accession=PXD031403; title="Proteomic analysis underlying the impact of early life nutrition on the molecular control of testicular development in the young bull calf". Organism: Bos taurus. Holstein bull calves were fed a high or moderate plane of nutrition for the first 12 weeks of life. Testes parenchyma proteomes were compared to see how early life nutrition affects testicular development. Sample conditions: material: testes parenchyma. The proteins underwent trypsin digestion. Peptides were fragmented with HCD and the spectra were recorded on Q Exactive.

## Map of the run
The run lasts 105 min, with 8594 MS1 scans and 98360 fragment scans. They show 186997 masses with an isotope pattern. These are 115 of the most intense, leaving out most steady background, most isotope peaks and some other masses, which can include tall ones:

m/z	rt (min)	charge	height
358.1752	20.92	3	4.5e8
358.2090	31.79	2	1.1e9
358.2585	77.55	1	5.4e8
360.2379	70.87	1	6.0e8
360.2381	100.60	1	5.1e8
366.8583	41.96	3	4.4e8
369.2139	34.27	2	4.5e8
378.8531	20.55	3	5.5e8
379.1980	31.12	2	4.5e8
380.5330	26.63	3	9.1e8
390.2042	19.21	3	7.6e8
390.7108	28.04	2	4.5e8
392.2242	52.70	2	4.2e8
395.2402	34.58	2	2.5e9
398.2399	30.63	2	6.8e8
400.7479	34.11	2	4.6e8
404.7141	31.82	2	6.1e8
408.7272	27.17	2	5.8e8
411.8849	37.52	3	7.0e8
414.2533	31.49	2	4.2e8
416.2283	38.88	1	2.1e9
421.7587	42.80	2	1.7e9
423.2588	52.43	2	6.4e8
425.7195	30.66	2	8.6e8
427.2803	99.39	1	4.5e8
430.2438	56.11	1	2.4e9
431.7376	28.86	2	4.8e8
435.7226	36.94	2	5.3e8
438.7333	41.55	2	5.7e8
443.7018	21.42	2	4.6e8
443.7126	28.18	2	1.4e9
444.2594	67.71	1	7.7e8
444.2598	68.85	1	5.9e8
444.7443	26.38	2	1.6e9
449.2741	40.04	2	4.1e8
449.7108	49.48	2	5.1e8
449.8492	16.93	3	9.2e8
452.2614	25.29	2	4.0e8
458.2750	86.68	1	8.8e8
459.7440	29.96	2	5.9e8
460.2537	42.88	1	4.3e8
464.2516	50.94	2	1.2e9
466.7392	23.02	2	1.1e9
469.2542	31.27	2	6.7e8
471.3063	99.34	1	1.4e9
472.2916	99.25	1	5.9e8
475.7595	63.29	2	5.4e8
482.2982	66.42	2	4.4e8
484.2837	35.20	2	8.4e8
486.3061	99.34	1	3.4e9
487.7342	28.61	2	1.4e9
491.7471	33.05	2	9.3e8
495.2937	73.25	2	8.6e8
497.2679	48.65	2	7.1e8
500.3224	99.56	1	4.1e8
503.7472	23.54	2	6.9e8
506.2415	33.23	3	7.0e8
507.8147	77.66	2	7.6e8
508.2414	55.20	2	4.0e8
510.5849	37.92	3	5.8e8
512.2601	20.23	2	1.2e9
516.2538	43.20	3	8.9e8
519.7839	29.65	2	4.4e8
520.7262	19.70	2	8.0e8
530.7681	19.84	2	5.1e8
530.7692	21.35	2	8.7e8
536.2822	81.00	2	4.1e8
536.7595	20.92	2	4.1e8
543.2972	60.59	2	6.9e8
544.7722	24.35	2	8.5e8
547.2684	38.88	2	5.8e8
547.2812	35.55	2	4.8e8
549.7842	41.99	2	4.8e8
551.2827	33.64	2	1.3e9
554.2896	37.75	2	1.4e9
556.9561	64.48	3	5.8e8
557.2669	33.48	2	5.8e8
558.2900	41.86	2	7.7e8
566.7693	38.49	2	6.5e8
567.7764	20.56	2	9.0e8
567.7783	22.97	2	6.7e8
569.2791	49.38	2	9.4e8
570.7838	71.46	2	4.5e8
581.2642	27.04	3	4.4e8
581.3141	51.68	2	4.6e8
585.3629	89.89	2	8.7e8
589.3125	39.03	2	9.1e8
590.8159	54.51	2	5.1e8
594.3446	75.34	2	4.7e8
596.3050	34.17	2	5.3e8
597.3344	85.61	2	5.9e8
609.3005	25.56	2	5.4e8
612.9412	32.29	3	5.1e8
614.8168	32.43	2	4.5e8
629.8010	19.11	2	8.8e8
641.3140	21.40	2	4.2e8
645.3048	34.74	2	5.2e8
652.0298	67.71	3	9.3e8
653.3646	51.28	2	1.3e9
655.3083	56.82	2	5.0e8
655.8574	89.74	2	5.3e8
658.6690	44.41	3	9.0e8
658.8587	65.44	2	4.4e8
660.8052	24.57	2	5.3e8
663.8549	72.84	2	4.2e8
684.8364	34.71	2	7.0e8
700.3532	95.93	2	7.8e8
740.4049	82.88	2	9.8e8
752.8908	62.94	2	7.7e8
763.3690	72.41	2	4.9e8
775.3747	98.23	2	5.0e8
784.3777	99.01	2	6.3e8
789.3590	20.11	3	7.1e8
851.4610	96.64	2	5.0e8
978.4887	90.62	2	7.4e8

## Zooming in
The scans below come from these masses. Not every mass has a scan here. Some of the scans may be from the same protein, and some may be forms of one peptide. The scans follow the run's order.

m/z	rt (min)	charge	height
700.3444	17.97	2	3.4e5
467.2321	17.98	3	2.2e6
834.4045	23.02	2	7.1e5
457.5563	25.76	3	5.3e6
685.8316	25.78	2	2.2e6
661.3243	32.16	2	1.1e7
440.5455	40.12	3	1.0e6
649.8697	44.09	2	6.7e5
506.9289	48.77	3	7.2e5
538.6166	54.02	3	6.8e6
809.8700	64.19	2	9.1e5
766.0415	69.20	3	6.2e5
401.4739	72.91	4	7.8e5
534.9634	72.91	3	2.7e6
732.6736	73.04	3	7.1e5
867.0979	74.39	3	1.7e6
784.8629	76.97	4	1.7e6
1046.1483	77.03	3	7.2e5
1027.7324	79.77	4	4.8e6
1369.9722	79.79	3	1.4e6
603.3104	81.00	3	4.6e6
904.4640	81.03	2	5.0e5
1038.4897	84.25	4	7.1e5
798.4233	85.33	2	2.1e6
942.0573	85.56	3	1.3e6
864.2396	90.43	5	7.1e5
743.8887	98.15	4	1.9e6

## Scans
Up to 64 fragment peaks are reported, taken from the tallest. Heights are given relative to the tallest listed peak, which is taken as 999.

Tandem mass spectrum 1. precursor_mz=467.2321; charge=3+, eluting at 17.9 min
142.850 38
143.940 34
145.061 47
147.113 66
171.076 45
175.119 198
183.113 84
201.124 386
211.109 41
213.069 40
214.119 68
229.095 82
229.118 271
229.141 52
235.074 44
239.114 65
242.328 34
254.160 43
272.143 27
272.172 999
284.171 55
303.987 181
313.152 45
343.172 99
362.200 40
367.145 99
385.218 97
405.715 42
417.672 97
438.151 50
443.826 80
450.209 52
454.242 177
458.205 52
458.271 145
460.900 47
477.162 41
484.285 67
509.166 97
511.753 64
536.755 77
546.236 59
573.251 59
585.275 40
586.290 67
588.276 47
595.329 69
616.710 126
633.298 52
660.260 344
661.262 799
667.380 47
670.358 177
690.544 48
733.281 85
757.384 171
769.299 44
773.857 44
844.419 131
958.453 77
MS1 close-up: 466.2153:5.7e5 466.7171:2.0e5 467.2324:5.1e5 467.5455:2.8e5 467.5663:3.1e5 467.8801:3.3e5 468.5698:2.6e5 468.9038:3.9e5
Top candidate: VEVNNSSGEVTHK
How sure: high
Source protein: PH-interacting protein (PHIP, F1MPF7)
Labelled peaks:
y1 147.113
y2 284.171
y3 385.218
y4 484.285
y6 670.358
y7 757.384
y8 844.419
y9 958.453
y10^2 536.755
y11^2 586.290
b2 229.118
y5-H2O 595.329
b2-H2O 211.109
a2 201.124

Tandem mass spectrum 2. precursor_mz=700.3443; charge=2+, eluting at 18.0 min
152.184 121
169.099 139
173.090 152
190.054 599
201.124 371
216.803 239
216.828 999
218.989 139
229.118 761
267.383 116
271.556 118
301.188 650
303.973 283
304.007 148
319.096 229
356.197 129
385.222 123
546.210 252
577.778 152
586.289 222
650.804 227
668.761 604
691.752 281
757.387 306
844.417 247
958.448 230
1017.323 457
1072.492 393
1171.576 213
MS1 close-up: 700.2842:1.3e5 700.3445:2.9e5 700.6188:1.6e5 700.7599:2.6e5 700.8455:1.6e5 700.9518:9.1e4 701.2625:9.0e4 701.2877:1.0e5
The same neutral mass as scan 1, at another charge and at about the same time. Recurring here: scan 1's b2, y3, y7, y8, y9 and y11^2.
Top candidate: VEVNNSSGEVTHK
How sure: high
Source protein: PH-interacting protein (PHIP, F1MPF7)
Labelled peaks:
y3 385.222
y7 757.387
y8 844.417
y9 958.448
y10 1072.492
y11 1171.576
y11^2 586.289
y12^2 650.804
b2 229.118
y11-NH3^2 577.778
a2 201.124

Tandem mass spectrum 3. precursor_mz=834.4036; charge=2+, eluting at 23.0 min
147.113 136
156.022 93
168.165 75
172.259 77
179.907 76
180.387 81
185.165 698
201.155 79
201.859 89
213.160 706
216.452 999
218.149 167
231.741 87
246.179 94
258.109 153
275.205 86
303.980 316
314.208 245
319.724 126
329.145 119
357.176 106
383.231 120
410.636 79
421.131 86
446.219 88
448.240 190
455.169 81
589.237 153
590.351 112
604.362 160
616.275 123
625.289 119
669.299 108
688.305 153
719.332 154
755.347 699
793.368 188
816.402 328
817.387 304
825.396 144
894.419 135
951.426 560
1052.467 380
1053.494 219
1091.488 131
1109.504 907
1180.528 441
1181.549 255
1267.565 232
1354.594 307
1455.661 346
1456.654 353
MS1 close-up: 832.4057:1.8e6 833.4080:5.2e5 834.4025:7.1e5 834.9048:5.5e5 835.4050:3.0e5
Top candidate: IVTSSAGTGTTEDTEAK
How sure: high
Source protein: SAP domain-containing ribonucleoprotein (CIP29, Q2TBX1)
Labelled peaks:
y1 147.113
y2 218.149
y4 448.240
y7 793.368
y8 894.419
y9 951.426
y10 1052.467
y11 1109.504
y12 1180.528
y13 1267.565
y14 1354.594
y15 1455.661
b2 213.160
b3 314.208
y11-H2O 1091.488
y13-H2O^2 625.289
y14-NH3^2 669.299
y15-H2O^2 719.332
b4-H2O 383.231
a2 185.165
parent-H2O^2 825.396
y15 M+1 1456.654

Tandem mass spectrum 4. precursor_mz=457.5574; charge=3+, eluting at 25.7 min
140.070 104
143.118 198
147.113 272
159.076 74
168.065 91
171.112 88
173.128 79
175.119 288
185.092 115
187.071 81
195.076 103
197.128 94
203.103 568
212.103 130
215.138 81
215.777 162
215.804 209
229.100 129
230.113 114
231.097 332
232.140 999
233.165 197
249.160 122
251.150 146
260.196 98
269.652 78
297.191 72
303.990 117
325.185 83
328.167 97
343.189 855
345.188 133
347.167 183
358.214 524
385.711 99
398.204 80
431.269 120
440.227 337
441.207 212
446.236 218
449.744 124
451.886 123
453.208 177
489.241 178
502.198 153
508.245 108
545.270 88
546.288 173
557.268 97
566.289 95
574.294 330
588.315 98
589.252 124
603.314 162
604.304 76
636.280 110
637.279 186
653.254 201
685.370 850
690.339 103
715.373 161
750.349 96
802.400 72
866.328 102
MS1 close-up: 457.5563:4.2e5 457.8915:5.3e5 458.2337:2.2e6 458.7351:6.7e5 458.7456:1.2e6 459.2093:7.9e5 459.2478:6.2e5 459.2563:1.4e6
Top candidate: LHSDIDSGDGNIK
How sure: fairly high
Source protein: Cadherin 11 (CDH11, A2VDQ6)
Labelled peaks:
y1 147.113
y2 260.196
y5 546.288
y6 603.314
y7 690.339
b2 251.150
b4 453.208
b5 566.289
b7-H2O 750.349

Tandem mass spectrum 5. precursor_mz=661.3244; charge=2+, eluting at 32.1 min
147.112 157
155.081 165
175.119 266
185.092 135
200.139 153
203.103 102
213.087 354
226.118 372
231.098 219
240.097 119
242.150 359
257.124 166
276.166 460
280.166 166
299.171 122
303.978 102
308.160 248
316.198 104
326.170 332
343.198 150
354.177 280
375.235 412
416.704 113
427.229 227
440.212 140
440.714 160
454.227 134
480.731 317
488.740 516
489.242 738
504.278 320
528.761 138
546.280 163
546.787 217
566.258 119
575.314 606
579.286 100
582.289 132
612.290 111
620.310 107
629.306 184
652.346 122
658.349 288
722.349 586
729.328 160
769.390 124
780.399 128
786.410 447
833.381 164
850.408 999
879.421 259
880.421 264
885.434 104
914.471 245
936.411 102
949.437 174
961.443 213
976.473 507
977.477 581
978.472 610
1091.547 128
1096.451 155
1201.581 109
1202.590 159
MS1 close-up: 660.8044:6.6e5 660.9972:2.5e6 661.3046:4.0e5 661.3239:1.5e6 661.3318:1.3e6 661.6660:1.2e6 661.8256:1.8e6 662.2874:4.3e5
Top candidate: ETLQQM(ox)AEVTR
How sure: high
Source protein: Glucosidase 2 subunit beta (PRKCSH, Q28034)
Labelled peaks:
y1 175.119
y2 276.166
y3 375.235
y4 504.278
y5 575.314
y6 722.349
y7 850.408
y8 978.472
y9 1091.547
y9^2 546.280
b2 231.098
y6-CH4SO 658.349
y7-CH4SO 786.410
y7-NH3 833.381
y7-H2O^2 416.704
y8-CH4SO 914.471
y8-NH3 961.443
y8-H2O^2 480.731
b2-H2O 213.087
b3-H2O 326.170
b4-H2O 454.227
b5-H2O 582.289
b6-H2O 729.328
a2 203.103
int. LQ 242.150
int. QQ 257.124
int. TLQ 343.198
y9^2 M+1 546.787
Probable second peptide in the scan: IGQQPQQPGAPPQQDYTK [z=3] - y1 147.112, b3 299.171, b4 427.229, b7 780.399, y7 879.421, y8 976.473, y11 1201.581

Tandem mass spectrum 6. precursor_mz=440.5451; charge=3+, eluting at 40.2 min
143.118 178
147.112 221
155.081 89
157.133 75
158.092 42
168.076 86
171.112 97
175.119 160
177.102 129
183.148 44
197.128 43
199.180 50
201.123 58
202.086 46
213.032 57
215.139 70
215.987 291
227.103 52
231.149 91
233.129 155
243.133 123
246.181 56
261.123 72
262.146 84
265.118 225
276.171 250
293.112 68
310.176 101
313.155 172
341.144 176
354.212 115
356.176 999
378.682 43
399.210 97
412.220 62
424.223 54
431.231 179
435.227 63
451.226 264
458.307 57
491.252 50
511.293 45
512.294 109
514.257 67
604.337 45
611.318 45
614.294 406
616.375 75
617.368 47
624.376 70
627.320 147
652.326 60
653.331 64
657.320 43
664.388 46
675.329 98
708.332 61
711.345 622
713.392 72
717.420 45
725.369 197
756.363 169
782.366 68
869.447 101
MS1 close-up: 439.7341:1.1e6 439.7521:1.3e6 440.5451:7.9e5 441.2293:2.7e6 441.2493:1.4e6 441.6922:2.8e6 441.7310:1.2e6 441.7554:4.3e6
Top candidate: YESALEDLHSR
How sure: high
Source protein: Aldehyde oxidase 1 (AOX1, P48034)
Labelled peaks:
y1 175.119
y3 399.210
y4 512.294
y5 627.320
y6 756.363
y6^2 378.682
y7 869.447
y7^2 435.227
y9^2 514.257
b2 293.112
y1-NH3 158.092
a2 265.118

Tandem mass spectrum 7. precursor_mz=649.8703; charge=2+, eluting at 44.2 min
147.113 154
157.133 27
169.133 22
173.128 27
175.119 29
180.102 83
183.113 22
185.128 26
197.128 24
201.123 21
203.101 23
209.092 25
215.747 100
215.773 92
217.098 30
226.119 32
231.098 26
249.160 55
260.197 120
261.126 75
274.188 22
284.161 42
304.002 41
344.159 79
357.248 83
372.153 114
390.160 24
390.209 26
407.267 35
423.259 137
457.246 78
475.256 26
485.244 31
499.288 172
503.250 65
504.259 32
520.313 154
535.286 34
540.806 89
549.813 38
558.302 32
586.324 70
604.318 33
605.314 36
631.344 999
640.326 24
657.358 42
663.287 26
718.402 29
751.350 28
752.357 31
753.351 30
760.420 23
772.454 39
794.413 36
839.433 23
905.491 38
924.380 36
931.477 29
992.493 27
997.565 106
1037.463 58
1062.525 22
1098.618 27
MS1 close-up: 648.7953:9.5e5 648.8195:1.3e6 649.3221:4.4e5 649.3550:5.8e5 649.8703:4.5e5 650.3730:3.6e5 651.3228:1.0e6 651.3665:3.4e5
Top candidate: ISTPQTNTVPIK
How sure: high
Source protein: WW domain-containing adapter protein with coiled-coil (WAC, A0AAA9SXX9)
Labelled peaks:
y1 147.113
y2 260.197
y3 357.248
y7 772.454
y9 997.565
y9^2 499.288
y10 1098.618
y10^2 549.813
b2 201.123
y10-H2O^2 540.806
b2-H2O 183.113
b3-H2O 284.161
a2 173.128
int. QTN 344.159

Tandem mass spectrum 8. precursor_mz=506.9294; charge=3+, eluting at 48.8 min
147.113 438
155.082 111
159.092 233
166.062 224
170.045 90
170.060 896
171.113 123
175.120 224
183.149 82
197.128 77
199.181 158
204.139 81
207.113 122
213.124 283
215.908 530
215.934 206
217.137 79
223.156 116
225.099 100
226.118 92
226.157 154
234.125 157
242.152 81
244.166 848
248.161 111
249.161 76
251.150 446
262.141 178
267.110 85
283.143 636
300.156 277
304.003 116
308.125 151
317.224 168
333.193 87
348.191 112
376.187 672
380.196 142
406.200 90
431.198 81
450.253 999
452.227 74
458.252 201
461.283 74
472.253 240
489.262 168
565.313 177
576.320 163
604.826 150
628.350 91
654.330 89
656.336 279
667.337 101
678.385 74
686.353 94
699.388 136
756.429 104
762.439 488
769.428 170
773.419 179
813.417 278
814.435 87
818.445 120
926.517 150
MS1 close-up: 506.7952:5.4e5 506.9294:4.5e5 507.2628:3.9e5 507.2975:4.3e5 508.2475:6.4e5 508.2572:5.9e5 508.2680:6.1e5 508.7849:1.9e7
Top candidate: FYGPQINNISHTK
How sure: high
Source protein: Actin nucleation-promoting factor WASL (WASL, Q95107)
Labelled peaks:
y1 147.113
y2 248.161
y4 472.253
y6 699.388
y7 813.417
y8 926.517
y10^2 576.320
y11^2 604.826
y12^2 686.353
a2 283.143

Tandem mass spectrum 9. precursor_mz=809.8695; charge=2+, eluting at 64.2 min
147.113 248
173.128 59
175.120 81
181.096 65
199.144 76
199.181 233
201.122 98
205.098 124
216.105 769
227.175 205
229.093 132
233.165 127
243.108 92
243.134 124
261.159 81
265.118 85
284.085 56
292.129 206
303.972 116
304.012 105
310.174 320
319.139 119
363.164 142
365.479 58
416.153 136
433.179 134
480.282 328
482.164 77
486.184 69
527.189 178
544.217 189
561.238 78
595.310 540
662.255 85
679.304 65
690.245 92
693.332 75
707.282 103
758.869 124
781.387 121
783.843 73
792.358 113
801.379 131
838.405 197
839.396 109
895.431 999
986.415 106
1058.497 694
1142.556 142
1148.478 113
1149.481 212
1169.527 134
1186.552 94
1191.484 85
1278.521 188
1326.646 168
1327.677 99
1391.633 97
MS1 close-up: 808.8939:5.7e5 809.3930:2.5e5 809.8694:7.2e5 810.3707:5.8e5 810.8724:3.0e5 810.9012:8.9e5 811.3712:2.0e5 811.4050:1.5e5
Top candidate: FGNNQYGGWN(deam)GIYK
How sure: high
Source protein: Arylsulfatase L (ARSL, A0AAA9SHX7)
Labelled peaks:
y1 147.113
y2 310.174
y4 480.282
y5 595.310
y6 781.387
y7 838.405
y8 895.431
y9 1058.497
y10 1186.552
b2 205.098
b3 319.139
b4 433.179
b5 561.238
y10-NH3 1169.527
b4-NH3 416.153
b5-NH3 544.217
b6-NH3 707.282
int. NN 229.093
int. NQ 243.108
int. QY 292.129

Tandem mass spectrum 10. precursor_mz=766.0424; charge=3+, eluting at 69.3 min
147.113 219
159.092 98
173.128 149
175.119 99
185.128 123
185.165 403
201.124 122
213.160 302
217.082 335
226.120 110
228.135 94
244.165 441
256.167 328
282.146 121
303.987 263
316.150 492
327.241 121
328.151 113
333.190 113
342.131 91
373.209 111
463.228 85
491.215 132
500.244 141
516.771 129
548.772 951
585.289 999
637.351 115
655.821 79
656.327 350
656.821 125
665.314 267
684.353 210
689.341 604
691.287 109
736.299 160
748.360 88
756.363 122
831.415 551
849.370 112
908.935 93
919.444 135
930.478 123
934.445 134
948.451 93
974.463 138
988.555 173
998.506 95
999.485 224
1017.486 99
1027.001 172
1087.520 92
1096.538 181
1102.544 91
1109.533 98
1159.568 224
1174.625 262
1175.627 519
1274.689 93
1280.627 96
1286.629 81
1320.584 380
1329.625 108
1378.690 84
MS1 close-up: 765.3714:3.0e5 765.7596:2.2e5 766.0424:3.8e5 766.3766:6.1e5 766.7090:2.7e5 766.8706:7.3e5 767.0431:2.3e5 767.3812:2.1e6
Top candidate: SEVLPTEYPPSPPAPDVM(ox)EPK
How sure: high
Source protein: Glucosidase 2 subunit beta (PRKCSH, Q28034)
Labelled peaks:
y1 147.113
y2 244.165
y3 373.209
y9 999.485
y9^2 500.244
y10 1096.538
y10^2 548.772
y12 1280.627
y13^2 689.341
y17^2 934.445
b2 217.082
b3 316.150
b8 919.444
y10-CH4SO^2 516.771
int. PPS 282.146
int. PTE 328.151
int. PTEY 491.215

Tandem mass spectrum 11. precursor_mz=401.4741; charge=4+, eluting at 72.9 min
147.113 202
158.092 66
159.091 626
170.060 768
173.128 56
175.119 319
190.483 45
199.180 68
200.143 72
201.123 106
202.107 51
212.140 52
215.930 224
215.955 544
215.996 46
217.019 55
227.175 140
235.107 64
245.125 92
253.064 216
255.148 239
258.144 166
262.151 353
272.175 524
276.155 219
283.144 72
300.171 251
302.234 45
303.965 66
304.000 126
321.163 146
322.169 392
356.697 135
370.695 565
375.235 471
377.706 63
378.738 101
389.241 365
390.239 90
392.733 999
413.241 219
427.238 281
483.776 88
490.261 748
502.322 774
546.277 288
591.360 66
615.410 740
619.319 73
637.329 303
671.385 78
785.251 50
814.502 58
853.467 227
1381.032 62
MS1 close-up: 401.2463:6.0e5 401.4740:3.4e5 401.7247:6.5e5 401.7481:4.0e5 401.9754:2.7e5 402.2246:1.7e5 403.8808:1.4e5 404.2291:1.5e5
Top candidate: VTHHAPPLLFDLSR
How sure: high
Source protein: Arylsulfatase L (ARSL, A0AAA9SHX7)
Labelled peaks:
y1 175.119
y2 262.151
y3 375.235
y4 490.261
y5 637.329
b2 201.123
b5 546.277
b6^2 322.169
b7^2 370.695
b8 853.467
b8^2 427.238
b9^2 483.776
y1-NH3 158.092
y2-NH3 245.125
y5-H2O 619.319
a2 173.128

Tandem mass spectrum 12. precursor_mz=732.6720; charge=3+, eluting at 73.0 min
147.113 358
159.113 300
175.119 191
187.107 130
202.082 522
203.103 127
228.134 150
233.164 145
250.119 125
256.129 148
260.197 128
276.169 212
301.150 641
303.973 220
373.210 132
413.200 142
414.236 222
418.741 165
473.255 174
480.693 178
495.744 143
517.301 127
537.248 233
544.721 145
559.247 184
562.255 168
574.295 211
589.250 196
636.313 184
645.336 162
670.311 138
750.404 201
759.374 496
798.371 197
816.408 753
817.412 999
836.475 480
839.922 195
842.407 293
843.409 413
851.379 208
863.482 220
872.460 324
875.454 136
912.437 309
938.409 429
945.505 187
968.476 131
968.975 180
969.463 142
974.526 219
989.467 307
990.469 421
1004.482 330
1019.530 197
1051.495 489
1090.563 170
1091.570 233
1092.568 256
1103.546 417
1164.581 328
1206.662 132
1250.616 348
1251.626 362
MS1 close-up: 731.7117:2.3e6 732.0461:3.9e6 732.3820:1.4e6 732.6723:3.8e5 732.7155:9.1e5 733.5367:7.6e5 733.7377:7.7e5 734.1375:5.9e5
Top candidate: M(ox)PPYDEQTQAFINAAQEAR
How sure: fairly high
Source protein: Glucosidase 2 subunit beta (PRKCSH, Q28034)
Labelled peaks:
y1 175.119
y5 574.295
y6 645.336
y7 759.374
y8 872.460
y9 1019.530
y10 1090.563
Probable second peptide in the scan: SNVLLSFDDTPEK [z=2] - y1 147.113, b2 202.082, b3 301.150, y3 373.210, b4 414.236, y7 851.379, y8 938.409, y9 1051.495, y10 1164.581

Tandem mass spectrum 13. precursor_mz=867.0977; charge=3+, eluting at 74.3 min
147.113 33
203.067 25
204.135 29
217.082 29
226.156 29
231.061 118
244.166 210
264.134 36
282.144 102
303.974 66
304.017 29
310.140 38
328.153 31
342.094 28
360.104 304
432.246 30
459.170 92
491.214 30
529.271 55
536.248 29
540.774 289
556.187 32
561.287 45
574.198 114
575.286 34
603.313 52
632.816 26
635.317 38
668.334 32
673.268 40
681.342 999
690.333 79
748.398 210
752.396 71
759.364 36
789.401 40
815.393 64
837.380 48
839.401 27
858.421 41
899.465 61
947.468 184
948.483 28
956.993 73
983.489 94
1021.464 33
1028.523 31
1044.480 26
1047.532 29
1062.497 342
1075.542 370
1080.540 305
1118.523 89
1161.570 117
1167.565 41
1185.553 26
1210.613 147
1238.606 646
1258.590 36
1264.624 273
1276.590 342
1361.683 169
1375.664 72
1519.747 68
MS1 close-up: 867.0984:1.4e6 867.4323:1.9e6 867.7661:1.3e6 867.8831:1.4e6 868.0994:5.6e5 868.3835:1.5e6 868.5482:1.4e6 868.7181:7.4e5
Top candidate: YRSEVLPTEYPPSPPAPDVMEPK
How sure: high
Source protein: Glucosidase 2 subunit beta (PRKCSH, Q28034)
Labelled peaks:
y1 147.113
y2 244.166
y5 603.313
y7 815.393
y9 983.489
y10 1080.540
y10^2 540.774
y11 1167.565
y12 1264.624
y12^2 632.816
y13 1361.683
y13^2 681.342
b4 536.248
b5 635.317
b6 748.398
b9 1075.542
b10 1238.606
b11^2 668.334
b13 1519.747
y2-H2O 226.156
y11-H2O^2 575.286
b9-H2O^2 529.271
a10 1210.613
int. SE 217.082
int. PPS-H2O 264.134
int. PPS 282.144
int. PTE-H2O 310.140
int. PTE 328.153
int. PTEY 491.214

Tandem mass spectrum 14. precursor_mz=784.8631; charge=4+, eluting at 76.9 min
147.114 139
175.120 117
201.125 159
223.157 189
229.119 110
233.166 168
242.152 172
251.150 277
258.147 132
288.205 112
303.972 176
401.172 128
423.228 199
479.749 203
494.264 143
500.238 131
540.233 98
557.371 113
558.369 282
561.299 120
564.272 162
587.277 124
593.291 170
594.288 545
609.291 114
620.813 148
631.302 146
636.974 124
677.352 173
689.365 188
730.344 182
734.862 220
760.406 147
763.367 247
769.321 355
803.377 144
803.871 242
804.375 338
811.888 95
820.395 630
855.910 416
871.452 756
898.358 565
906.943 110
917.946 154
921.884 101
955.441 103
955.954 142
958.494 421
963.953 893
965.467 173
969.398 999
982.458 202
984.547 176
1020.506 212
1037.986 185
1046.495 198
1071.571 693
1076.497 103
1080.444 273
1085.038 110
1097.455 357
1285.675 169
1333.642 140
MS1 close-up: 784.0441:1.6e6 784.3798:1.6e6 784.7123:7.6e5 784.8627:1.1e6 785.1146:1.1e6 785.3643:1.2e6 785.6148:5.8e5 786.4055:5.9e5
Top candidate: HIDIDPNNAHILDGNATDLQAEC(cam)DAFEK
How sure: high
Source protein: Glucosamine-6-phosphate deaminase 2 (GNPDA2, Q17QL1)
Labelled peaks:
y1 147.114
y3 423.228
y4 494.264
y5 609.291
y6 769.321
y7 898.358
y8 969.398
y9 1097.455
b2 251.150
b5 594.288
b10^2 564.272
b11^2 620.813
b12^2 677.352
b13^2 734.862
b14^2 763.367
b15^2 820.395
b16^2 855.910
b18^2 963.953
b19^2 1020.506
y2-H2O 258.147
y9-NH3 1080.444
y9-H2O^2 540.233
b15-NH3^2 811.888
b18-NH3^2 955.441
a2 223.157
int. ID-CO 201.125
int. ID 229.119
int. LQ 242.152

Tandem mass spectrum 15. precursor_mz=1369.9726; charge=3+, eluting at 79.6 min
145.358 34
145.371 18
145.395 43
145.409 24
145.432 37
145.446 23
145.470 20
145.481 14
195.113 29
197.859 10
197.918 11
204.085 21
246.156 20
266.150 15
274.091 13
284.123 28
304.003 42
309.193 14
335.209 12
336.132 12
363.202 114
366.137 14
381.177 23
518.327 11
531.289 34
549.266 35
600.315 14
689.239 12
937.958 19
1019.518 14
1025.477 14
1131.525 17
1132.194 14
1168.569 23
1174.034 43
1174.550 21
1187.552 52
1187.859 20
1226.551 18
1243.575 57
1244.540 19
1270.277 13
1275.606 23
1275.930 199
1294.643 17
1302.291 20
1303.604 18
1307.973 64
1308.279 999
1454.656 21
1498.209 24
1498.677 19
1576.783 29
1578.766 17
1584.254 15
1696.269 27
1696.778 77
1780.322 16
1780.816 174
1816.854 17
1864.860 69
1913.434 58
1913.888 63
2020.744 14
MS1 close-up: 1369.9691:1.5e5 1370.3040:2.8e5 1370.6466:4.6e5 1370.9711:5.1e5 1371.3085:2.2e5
Top candidate: DAPPPAPAPQTASPTEEDRMPPYDEQTQAFINAAQEAR
How sure: low
Source protein: Glucosidase 2 subunit beta (PRKCSH, Q28034), if the peptide is right
Labelled peaks:
y2 246.156
y9 1019.518
y14 1576.783
y20^2 1168.569
y30^2 1696.269
y32^2 1780.322
y35^3 1275.606
b3 284.123
b4 381.177
b6 549.266
y30^2 M+1 1696.778

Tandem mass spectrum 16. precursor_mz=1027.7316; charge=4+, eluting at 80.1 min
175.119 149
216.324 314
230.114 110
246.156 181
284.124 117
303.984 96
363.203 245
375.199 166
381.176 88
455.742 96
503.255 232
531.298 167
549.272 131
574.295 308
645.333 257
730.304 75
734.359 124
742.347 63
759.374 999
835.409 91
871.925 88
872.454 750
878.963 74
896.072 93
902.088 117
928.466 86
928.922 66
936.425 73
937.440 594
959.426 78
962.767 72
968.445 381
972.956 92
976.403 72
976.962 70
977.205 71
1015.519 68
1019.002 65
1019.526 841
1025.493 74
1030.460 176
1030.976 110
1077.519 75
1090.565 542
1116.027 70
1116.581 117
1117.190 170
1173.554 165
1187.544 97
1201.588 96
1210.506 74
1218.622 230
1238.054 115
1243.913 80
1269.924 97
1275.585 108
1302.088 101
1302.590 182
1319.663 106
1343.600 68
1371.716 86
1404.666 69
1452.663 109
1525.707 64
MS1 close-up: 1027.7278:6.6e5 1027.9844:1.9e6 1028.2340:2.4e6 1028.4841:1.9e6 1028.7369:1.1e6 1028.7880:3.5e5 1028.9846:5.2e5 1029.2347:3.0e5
Relative to scan 12, this peptide measures about 1911.90 Da heavier. Shared peaks include that scan's y1, y5, y6, y7, y8, y9 and y10.
Top candidate: DAPPPAPAPQTASPTEEDRMPPYDEQTQAFINAAQEAR
How sure: fairly high
Source protein: Glucosidase 2 subunit beta (PRKCSH, Q28034)
Labelled peaks:
y1 175.119
y2 246.156
y3 375.199
y4 503.255
y5 574.295
y6 645.333
y7 759.374
y8 872.454
y9 1019.526
y10 1090.565
y11 1218.622
y12 1319.663
y24^3 937.440
y35^3 1275.585
b3 284.124
b4 381.176
b6 549.272
b13 1201.588
b20^2 1030.460
y7-NH3 742.347
b11-H2O 1025.493
int. QT 230.114
int. APPP 363.203
int. PPYDEQ 730.304

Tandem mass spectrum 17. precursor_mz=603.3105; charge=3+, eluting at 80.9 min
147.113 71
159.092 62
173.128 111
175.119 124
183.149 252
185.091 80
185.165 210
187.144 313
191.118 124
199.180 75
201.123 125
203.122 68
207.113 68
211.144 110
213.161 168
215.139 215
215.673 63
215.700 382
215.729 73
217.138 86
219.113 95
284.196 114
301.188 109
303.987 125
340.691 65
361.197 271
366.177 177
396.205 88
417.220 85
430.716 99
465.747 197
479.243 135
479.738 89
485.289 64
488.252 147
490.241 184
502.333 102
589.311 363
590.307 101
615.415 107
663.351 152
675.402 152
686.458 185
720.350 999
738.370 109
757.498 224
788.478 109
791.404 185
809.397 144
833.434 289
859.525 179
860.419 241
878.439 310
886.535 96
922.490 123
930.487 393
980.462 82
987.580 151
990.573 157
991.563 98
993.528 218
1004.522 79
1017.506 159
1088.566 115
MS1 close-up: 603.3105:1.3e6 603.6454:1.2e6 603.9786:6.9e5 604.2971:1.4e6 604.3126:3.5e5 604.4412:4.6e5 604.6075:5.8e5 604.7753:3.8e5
Top candidate: VEHPSLQSPIMVEWR
How sure: high
Source protein: BoLa class II histocompatibility antigen, DQB*0101 beta chain (BoLA-DQB, Q9TVC8)
Labelled peaks:
y1 175.119
y2 361.197
y3 490.241
y4 589.311
y5 720.350
y6 833.434
y6^2 417.220
y7 930.487
y7^2 465.747
y8 1017.506
b3 366.177
b6 663.351
b7 791.404
b7^2 396.205
b8 878.439
b9^2 488.252
b10 1088.566
b8-H2O 860.419
b8-H2O^2 430.716
b9-H2O^2 479.243
b9-NH3^2 479.738
a2 201.123
int. PI-CO 183.149
int. PS 185.091
int. PI 211.144
immonium W 159.092
Probable second peptide in the scan: FATEAAITILR [z=2] - b2 219.113, y4 502.333, y5 615.415, y6 686.458, y7 757.498, y8 886.535, y9 987.580

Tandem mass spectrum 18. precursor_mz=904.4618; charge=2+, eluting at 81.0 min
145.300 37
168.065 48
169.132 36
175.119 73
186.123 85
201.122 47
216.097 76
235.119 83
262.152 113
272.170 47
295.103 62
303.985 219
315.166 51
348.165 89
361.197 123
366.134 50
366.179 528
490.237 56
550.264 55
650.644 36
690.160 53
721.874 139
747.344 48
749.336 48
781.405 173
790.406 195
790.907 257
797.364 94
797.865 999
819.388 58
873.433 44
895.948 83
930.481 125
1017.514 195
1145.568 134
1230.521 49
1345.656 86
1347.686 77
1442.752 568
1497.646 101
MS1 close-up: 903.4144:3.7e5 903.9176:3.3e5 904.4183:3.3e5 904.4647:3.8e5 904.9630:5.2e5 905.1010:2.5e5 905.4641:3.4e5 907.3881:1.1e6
Same neutral mass as scan 17, at another charge and at about the same time. Recurring here: scan 17's b3, y1, y2, y3, y7 and y8.
Top candidate: VEHPSLQSPIMVEWR
How sure: high
Source protein: BoLa class II histocompatibility antigen, DQB*0101 beta chain (BoLA-DQB, Q9TVC8)
Labelled peaks:
y1 175.119
y2 361.197
y3 490.237
y7 930.481
y8 1017.514
y9 1145.568
y12 1442.752
y12^2 721.874
y13^2 790.406
b3 366.179
b5 550.264
y13-H2O^2 781.405
b3-H2O 348.165
a2 201.122
parent-NH3^2 895.948
int. QS 216.097
int. HP 235.119
y13^2 M+1 790.907

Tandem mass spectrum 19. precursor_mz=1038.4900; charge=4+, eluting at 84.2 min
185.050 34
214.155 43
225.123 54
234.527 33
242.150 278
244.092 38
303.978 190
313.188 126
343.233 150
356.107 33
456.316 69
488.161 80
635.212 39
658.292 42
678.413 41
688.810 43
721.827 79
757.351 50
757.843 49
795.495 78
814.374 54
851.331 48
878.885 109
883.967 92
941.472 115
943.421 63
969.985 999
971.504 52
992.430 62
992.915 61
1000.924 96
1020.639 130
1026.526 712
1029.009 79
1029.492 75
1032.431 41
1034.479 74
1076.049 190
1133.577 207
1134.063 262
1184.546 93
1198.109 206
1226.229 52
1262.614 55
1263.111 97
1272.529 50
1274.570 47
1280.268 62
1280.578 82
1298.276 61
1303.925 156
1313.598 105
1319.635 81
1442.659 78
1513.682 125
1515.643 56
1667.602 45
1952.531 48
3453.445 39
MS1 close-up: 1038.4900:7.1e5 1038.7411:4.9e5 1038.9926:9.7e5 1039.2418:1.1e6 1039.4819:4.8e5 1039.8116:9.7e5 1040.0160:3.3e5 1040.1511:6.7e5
Top candidate: LQAYLEEHAEEEANEEDVLGDETEEEEPKPLELPVK
How sure: high
Source protein: SAP domain-containing ribonucleoprotein (CIP29, Q2TBX1)
Labelled peaks:
y3 343.233
y4 456.316
y7 795.495
y9 1020.639
y15^2 883.967
y16^2 941.472
y17^2 969.985
y18^2 1026.526
y19^2 1076.049
y20^2 1133.577
y21^2 1198.109
y22^2 1262.614
y23^2 1319.635
y33^3 1280.268
y34^3 1303.925
b2 242.150
b3 313.188
b10 1184.546
b11 1313.598
b12 1442.659
b12^2 721.827
b13 1513.682
b13^2 757.351
b14^2 814.374
b15^2 878.885
b16^2 943.421
b17^2 1000.924
b30 3453.445
b2-NH3 225.123
a2 214.155
int. NE 244.092
int. NEED 488.161
y22^2 M+1 1263.111

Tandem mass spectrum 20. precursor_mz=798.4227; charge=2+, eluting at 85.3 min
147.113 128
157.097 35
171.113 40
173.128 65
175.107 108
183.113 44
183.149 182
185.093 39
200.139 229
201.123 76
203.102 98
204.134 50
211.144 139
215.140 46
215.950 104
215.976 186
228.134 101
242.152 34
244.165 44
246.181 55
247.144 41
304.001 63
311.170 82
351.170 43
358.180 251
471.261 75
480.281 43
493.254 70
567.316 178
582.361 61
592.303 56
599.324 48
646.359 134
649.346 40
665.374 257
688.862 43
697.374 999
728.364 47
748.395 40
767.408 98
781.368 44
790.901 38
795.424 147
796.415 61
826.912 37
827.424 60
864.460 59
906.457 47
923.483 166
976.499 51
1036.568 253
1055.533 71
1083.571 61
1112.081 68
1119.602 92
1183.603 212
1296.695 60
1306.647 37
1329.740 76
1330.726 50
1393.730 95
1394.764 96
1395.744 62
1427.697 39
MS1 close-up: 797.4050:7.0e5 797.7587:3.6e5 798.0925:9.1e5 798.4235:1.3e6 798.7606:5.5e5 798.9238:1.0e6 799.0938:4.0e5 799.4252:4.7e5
Top candidate: TTPLM(ox)LQEVSSFVK
How sure: high
Source protein: Arylsulfatase L (ARSL, A0AAA9SHX7)
Labelled peaks:
y1 147.113
y2 246.181
y4 480.281
y5 567.316
y7 795.424
y8 923.483
y9 1036.568
y10 1183.603
y10^2 592.303
y11 1296.695
y12 1393.730
y12^2 697.374
b2 203.102
y8-NH3 906.457
y10-CH4SO 1119.602
y12-CH4SO 1329.740
y12-CH4SO^2 665.374
y12-NH3^2 688.862
b2-H2O 185.093
a2 175.107
int. PL-CO 183.149
int. PL 211.144
int. LQ 242.152
int. FV 247.144
int. PLM(ox) 358.180
int. PLM(ox)L 471.261
int. PLM(ox)LQ 599.324
int. PLM(ox)LQE 728.364

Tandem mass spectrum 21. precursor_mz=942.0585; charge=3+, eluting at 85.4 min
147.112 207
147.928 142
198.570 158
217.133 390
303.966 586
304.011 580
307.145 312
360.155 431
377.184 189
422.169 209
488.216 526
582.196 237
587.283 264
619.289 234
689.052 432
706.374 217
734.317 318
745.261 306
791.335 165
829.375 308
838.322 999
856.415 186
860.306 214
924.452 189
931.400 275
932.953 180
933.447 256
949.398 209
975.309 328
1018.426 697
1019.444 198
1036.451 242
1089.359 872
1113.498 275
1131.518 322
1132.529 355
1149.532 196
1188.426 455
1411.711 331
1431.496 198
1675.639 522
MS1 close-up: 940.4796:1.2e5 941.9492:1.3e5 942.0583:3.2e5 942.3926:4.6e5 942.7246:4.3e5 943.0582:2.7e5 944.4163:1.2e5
Top candidate: PFTC(cam)LDGSASIPFDQVNDDYC(cam)DC(cam)K
How sure: high
Source protein: Glucosidase 2 subunit beta (PRKCSH, Q28034)
Labelled peaks:
y1 147.112
y2 307.145
y3 422.169
y4 582.196
y5 745.261
y6 860.306
y7 975.309
y8 1089.359
y9 1188.426
y11 1431.496
y13 1675.639
y13^2 838.322
b5 619.289
b6 734.317
b7 791.335
b9 949.398
b10 1036.451
b11 1149.532
b9-H2O 931.400
b10-H2O 1018.426
b11-H2O 1131.518
a2 217.133
int. PFD 360.155
int. PFDQ 488.216
int. PFDQV 587.283
b11-H2O M+1 1132.529

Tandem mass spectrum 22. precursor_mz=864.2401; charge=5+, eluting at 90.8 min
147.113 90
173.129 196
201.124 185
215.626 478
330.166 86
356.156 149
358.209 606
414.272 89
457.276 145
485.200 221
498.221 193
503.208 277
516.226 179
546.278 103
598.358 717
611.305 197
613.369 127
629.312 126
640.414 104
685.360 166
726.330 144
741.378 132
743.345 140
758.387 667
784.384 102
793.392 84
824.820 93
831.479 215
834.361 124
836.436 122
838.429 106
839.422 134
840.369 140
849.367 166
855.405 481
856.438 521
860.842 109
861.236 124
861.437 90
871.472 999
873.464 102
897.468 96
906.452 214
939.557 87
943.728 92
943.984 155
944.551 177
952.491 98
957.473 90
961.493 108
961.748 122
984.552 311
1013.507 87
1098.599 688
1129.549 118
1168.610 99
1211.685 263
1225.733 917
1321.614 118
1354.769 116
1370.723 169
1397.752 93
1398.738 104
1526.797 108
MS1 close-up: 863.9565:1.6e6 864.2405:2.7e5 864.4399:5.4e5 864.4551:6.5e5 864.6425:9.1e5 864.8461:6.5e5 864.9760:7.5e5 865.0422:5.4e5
Top candidate: VTHHAPPLLFDLSRDPSEAHALTPDTEPSFHQVVETVAR
How sure: low
Source protein: Arylsulfatase L (ARSL, A0AAA9SHX7), if the peptide is right
Labelled peaks:
y12^2 685.360
y16^2 906.452
y18^2 1013.507
b2 201.124
b5 546.278
y10-NH3 1168.610
y13-NH3^2 741.378
a2 173.129
parent-NH3^5 860.842
Probable second peptide in the scan: TVEDALNILC(cam)PSGPIK [z=2] - y1 147.113, b3 330.166, y4 414.272, b5 516.226, y6 598.358, b6 629.312, y7 758.387, b8 856.438, y8 871.472, y9 984.552, y10 1098.599, b10 1129.549, y11 1211.685, y13 1397.752

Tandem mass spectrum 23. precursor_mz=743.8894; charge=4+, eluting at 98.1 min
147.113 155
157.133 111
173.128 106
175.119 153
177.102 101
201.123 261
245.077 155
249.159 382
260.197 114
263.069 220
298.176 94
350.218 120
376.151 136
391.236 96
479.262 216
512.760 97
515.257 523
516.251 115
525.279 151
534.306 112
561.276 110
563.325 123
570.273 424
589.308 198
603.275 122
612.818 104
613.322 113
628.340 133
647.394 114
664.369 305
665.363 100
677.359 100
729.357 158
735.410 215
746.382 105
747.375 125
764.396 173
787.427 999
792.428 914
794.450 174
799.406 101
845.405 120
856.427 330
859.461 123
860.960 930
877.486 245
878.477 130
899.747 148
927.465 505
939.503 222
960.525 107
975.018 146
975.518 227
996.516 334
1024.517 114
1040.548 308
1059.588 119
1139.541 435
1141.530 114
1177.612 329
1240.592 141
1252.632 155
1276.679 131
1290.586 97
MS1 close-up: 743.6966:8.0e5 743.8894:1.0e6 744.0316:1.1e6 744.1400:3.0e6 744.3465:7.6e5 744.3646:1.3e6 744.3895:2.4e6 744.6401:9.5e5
Top candidate: VIHEPTSLM(ox)DIFPTVVHLAGGQVPQDR
How sure: high
Source protein: Arylsulfatase L (ARSL, A0AAA9SHX7)
Labelled peaks:
y1 175.119
y4 515.257
y7 799.406
y8 856.427
y9 927.465
y10 1040.548
y11 1177.612
y11^2 589.308
y12 1276.679
y15^2 787.427
y16^2 860.960
y18^2 975.018
b3 350.218
b4 479.262
b6 677.359
b7 764.396
b8 877.486
b9 1024.517
b9^2 512.760
b10 1139.541
b10^2 570.273
b11 1252.632
b7-H2O 746.382
b8-H2O 859.461
a9 996.516
int. SL-CO 173.128
int. SL 201.123
int. M(ox)D 263.069
int. PTV 298.176
int. LM(ox)D 376.151
int. PTVVH 534.306
y18^2 M+1 975.518

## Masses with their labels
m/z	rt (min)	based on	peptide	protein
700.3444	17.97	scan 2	VEVNNSSGEVTHK	PHIP
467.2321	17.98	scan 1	VEVNNSSGEVTHK	PHIP
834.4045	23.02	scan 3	IVTSSAGTGTTEDTEAK	CIP29
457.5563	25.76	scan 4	LHSDIDSGDGNIK	CDH11
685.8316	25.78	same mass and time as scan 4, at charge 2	LHSDIDSGDGNIK	CDH11
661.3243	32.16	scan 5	ETLQQM(ox)AEVTR	PRKCSH
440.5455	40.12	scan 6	YESALEDLHSR	AOX1
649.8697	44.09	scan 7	ISTPQTNTVPIK	WAC
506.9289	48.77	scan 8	FYGPQINNISHTK	WASL
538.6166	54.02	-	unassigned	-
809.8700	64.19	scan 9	FGNNQYGGWN(deam)GIYK	ARSL
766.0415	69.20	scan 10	SEVLPTEYPPSPPAPDVM(ox)EPK	PRKCSH
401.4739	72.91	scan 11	VTHHAPPLLFDLSR	ARSL
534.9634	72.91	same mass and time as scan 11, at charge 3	VTHHAPPLLFDLSR	ARSL
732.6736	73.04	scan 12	M(ox)PPYDEQTQAFINAAQEAR	PRKCSH
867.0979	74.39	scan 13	YRSEVLPTEYPPSPPAPDVMEPK	PRKCSH
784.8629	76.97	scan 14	HIDIDPNNAHILDGNATDLQAEC(cam)DAFEK	GNPDA2
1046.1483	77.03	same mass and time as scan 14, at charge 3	HIDIDPNNAHILDGNATDLQAEC(cam)DAFEK	GNPDA2
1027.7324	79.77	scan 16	DAPPPAPAPQTASPTEEDRMPPYDEQTQAFINAAQEAR	PRKCSH
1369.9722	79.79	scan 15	DAPPPAPAPQTASPTEEDRMPPYDEQTQAFINAAQEAR (uncertain)	PRKCSH, if the peptide is right
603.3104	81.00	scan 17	VEHPSLQSPIMVEWR	BoLA-DQB
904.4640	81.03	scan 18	VEHPSLQSPIMVEWR	BoLA-DQB
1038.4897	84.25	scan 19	LQAYLEEHAEEEANEEDVLGDETEEEEPKPLELPVK	CIP29
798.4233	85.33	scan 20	TTPLM(ox)LQEVSSFVK	ARSL
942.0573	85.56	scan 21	PFTC(cam)LDGSASIPFDQVNDDYC(cam)DC(cam)K	PRKCSH
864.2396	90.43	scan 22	VTHHAPPLLFDLSRDPSEAHALTPDTEPSFHQVVETVAR (uncertain)	ARSL, if the peptide is right
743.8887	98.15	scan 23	VIHEPTSLM(ox)DIFPTVVHLAGGQVPQDR	ARSL

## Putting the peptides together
- Scans 3 and 19: 2 peptides of SAP domain-containing ribonucleoprotein (CIP29, Q2TBX1). These scans cover residues 38-73 and 183-199 of its 210 residues.
- Scans 5, 10, 12, 13, 16 and 21: 6 peptides of Glucosidase 2 subunit beta (PRKCSH, Q28034). These scans cover residues 35-58, 124-134, 279-301 and 342-379 of its 533 residues. Scan 15 may belong here too.
- Scans 9, 11, 20 and 23: 4 peptides of Arylsulfatase L (ARSL, A0AAA9SHX7). These scans cover residues 268-281, 359-372, 401-427 and 502-515 of its 586 residues. Scan 22 may belong here too.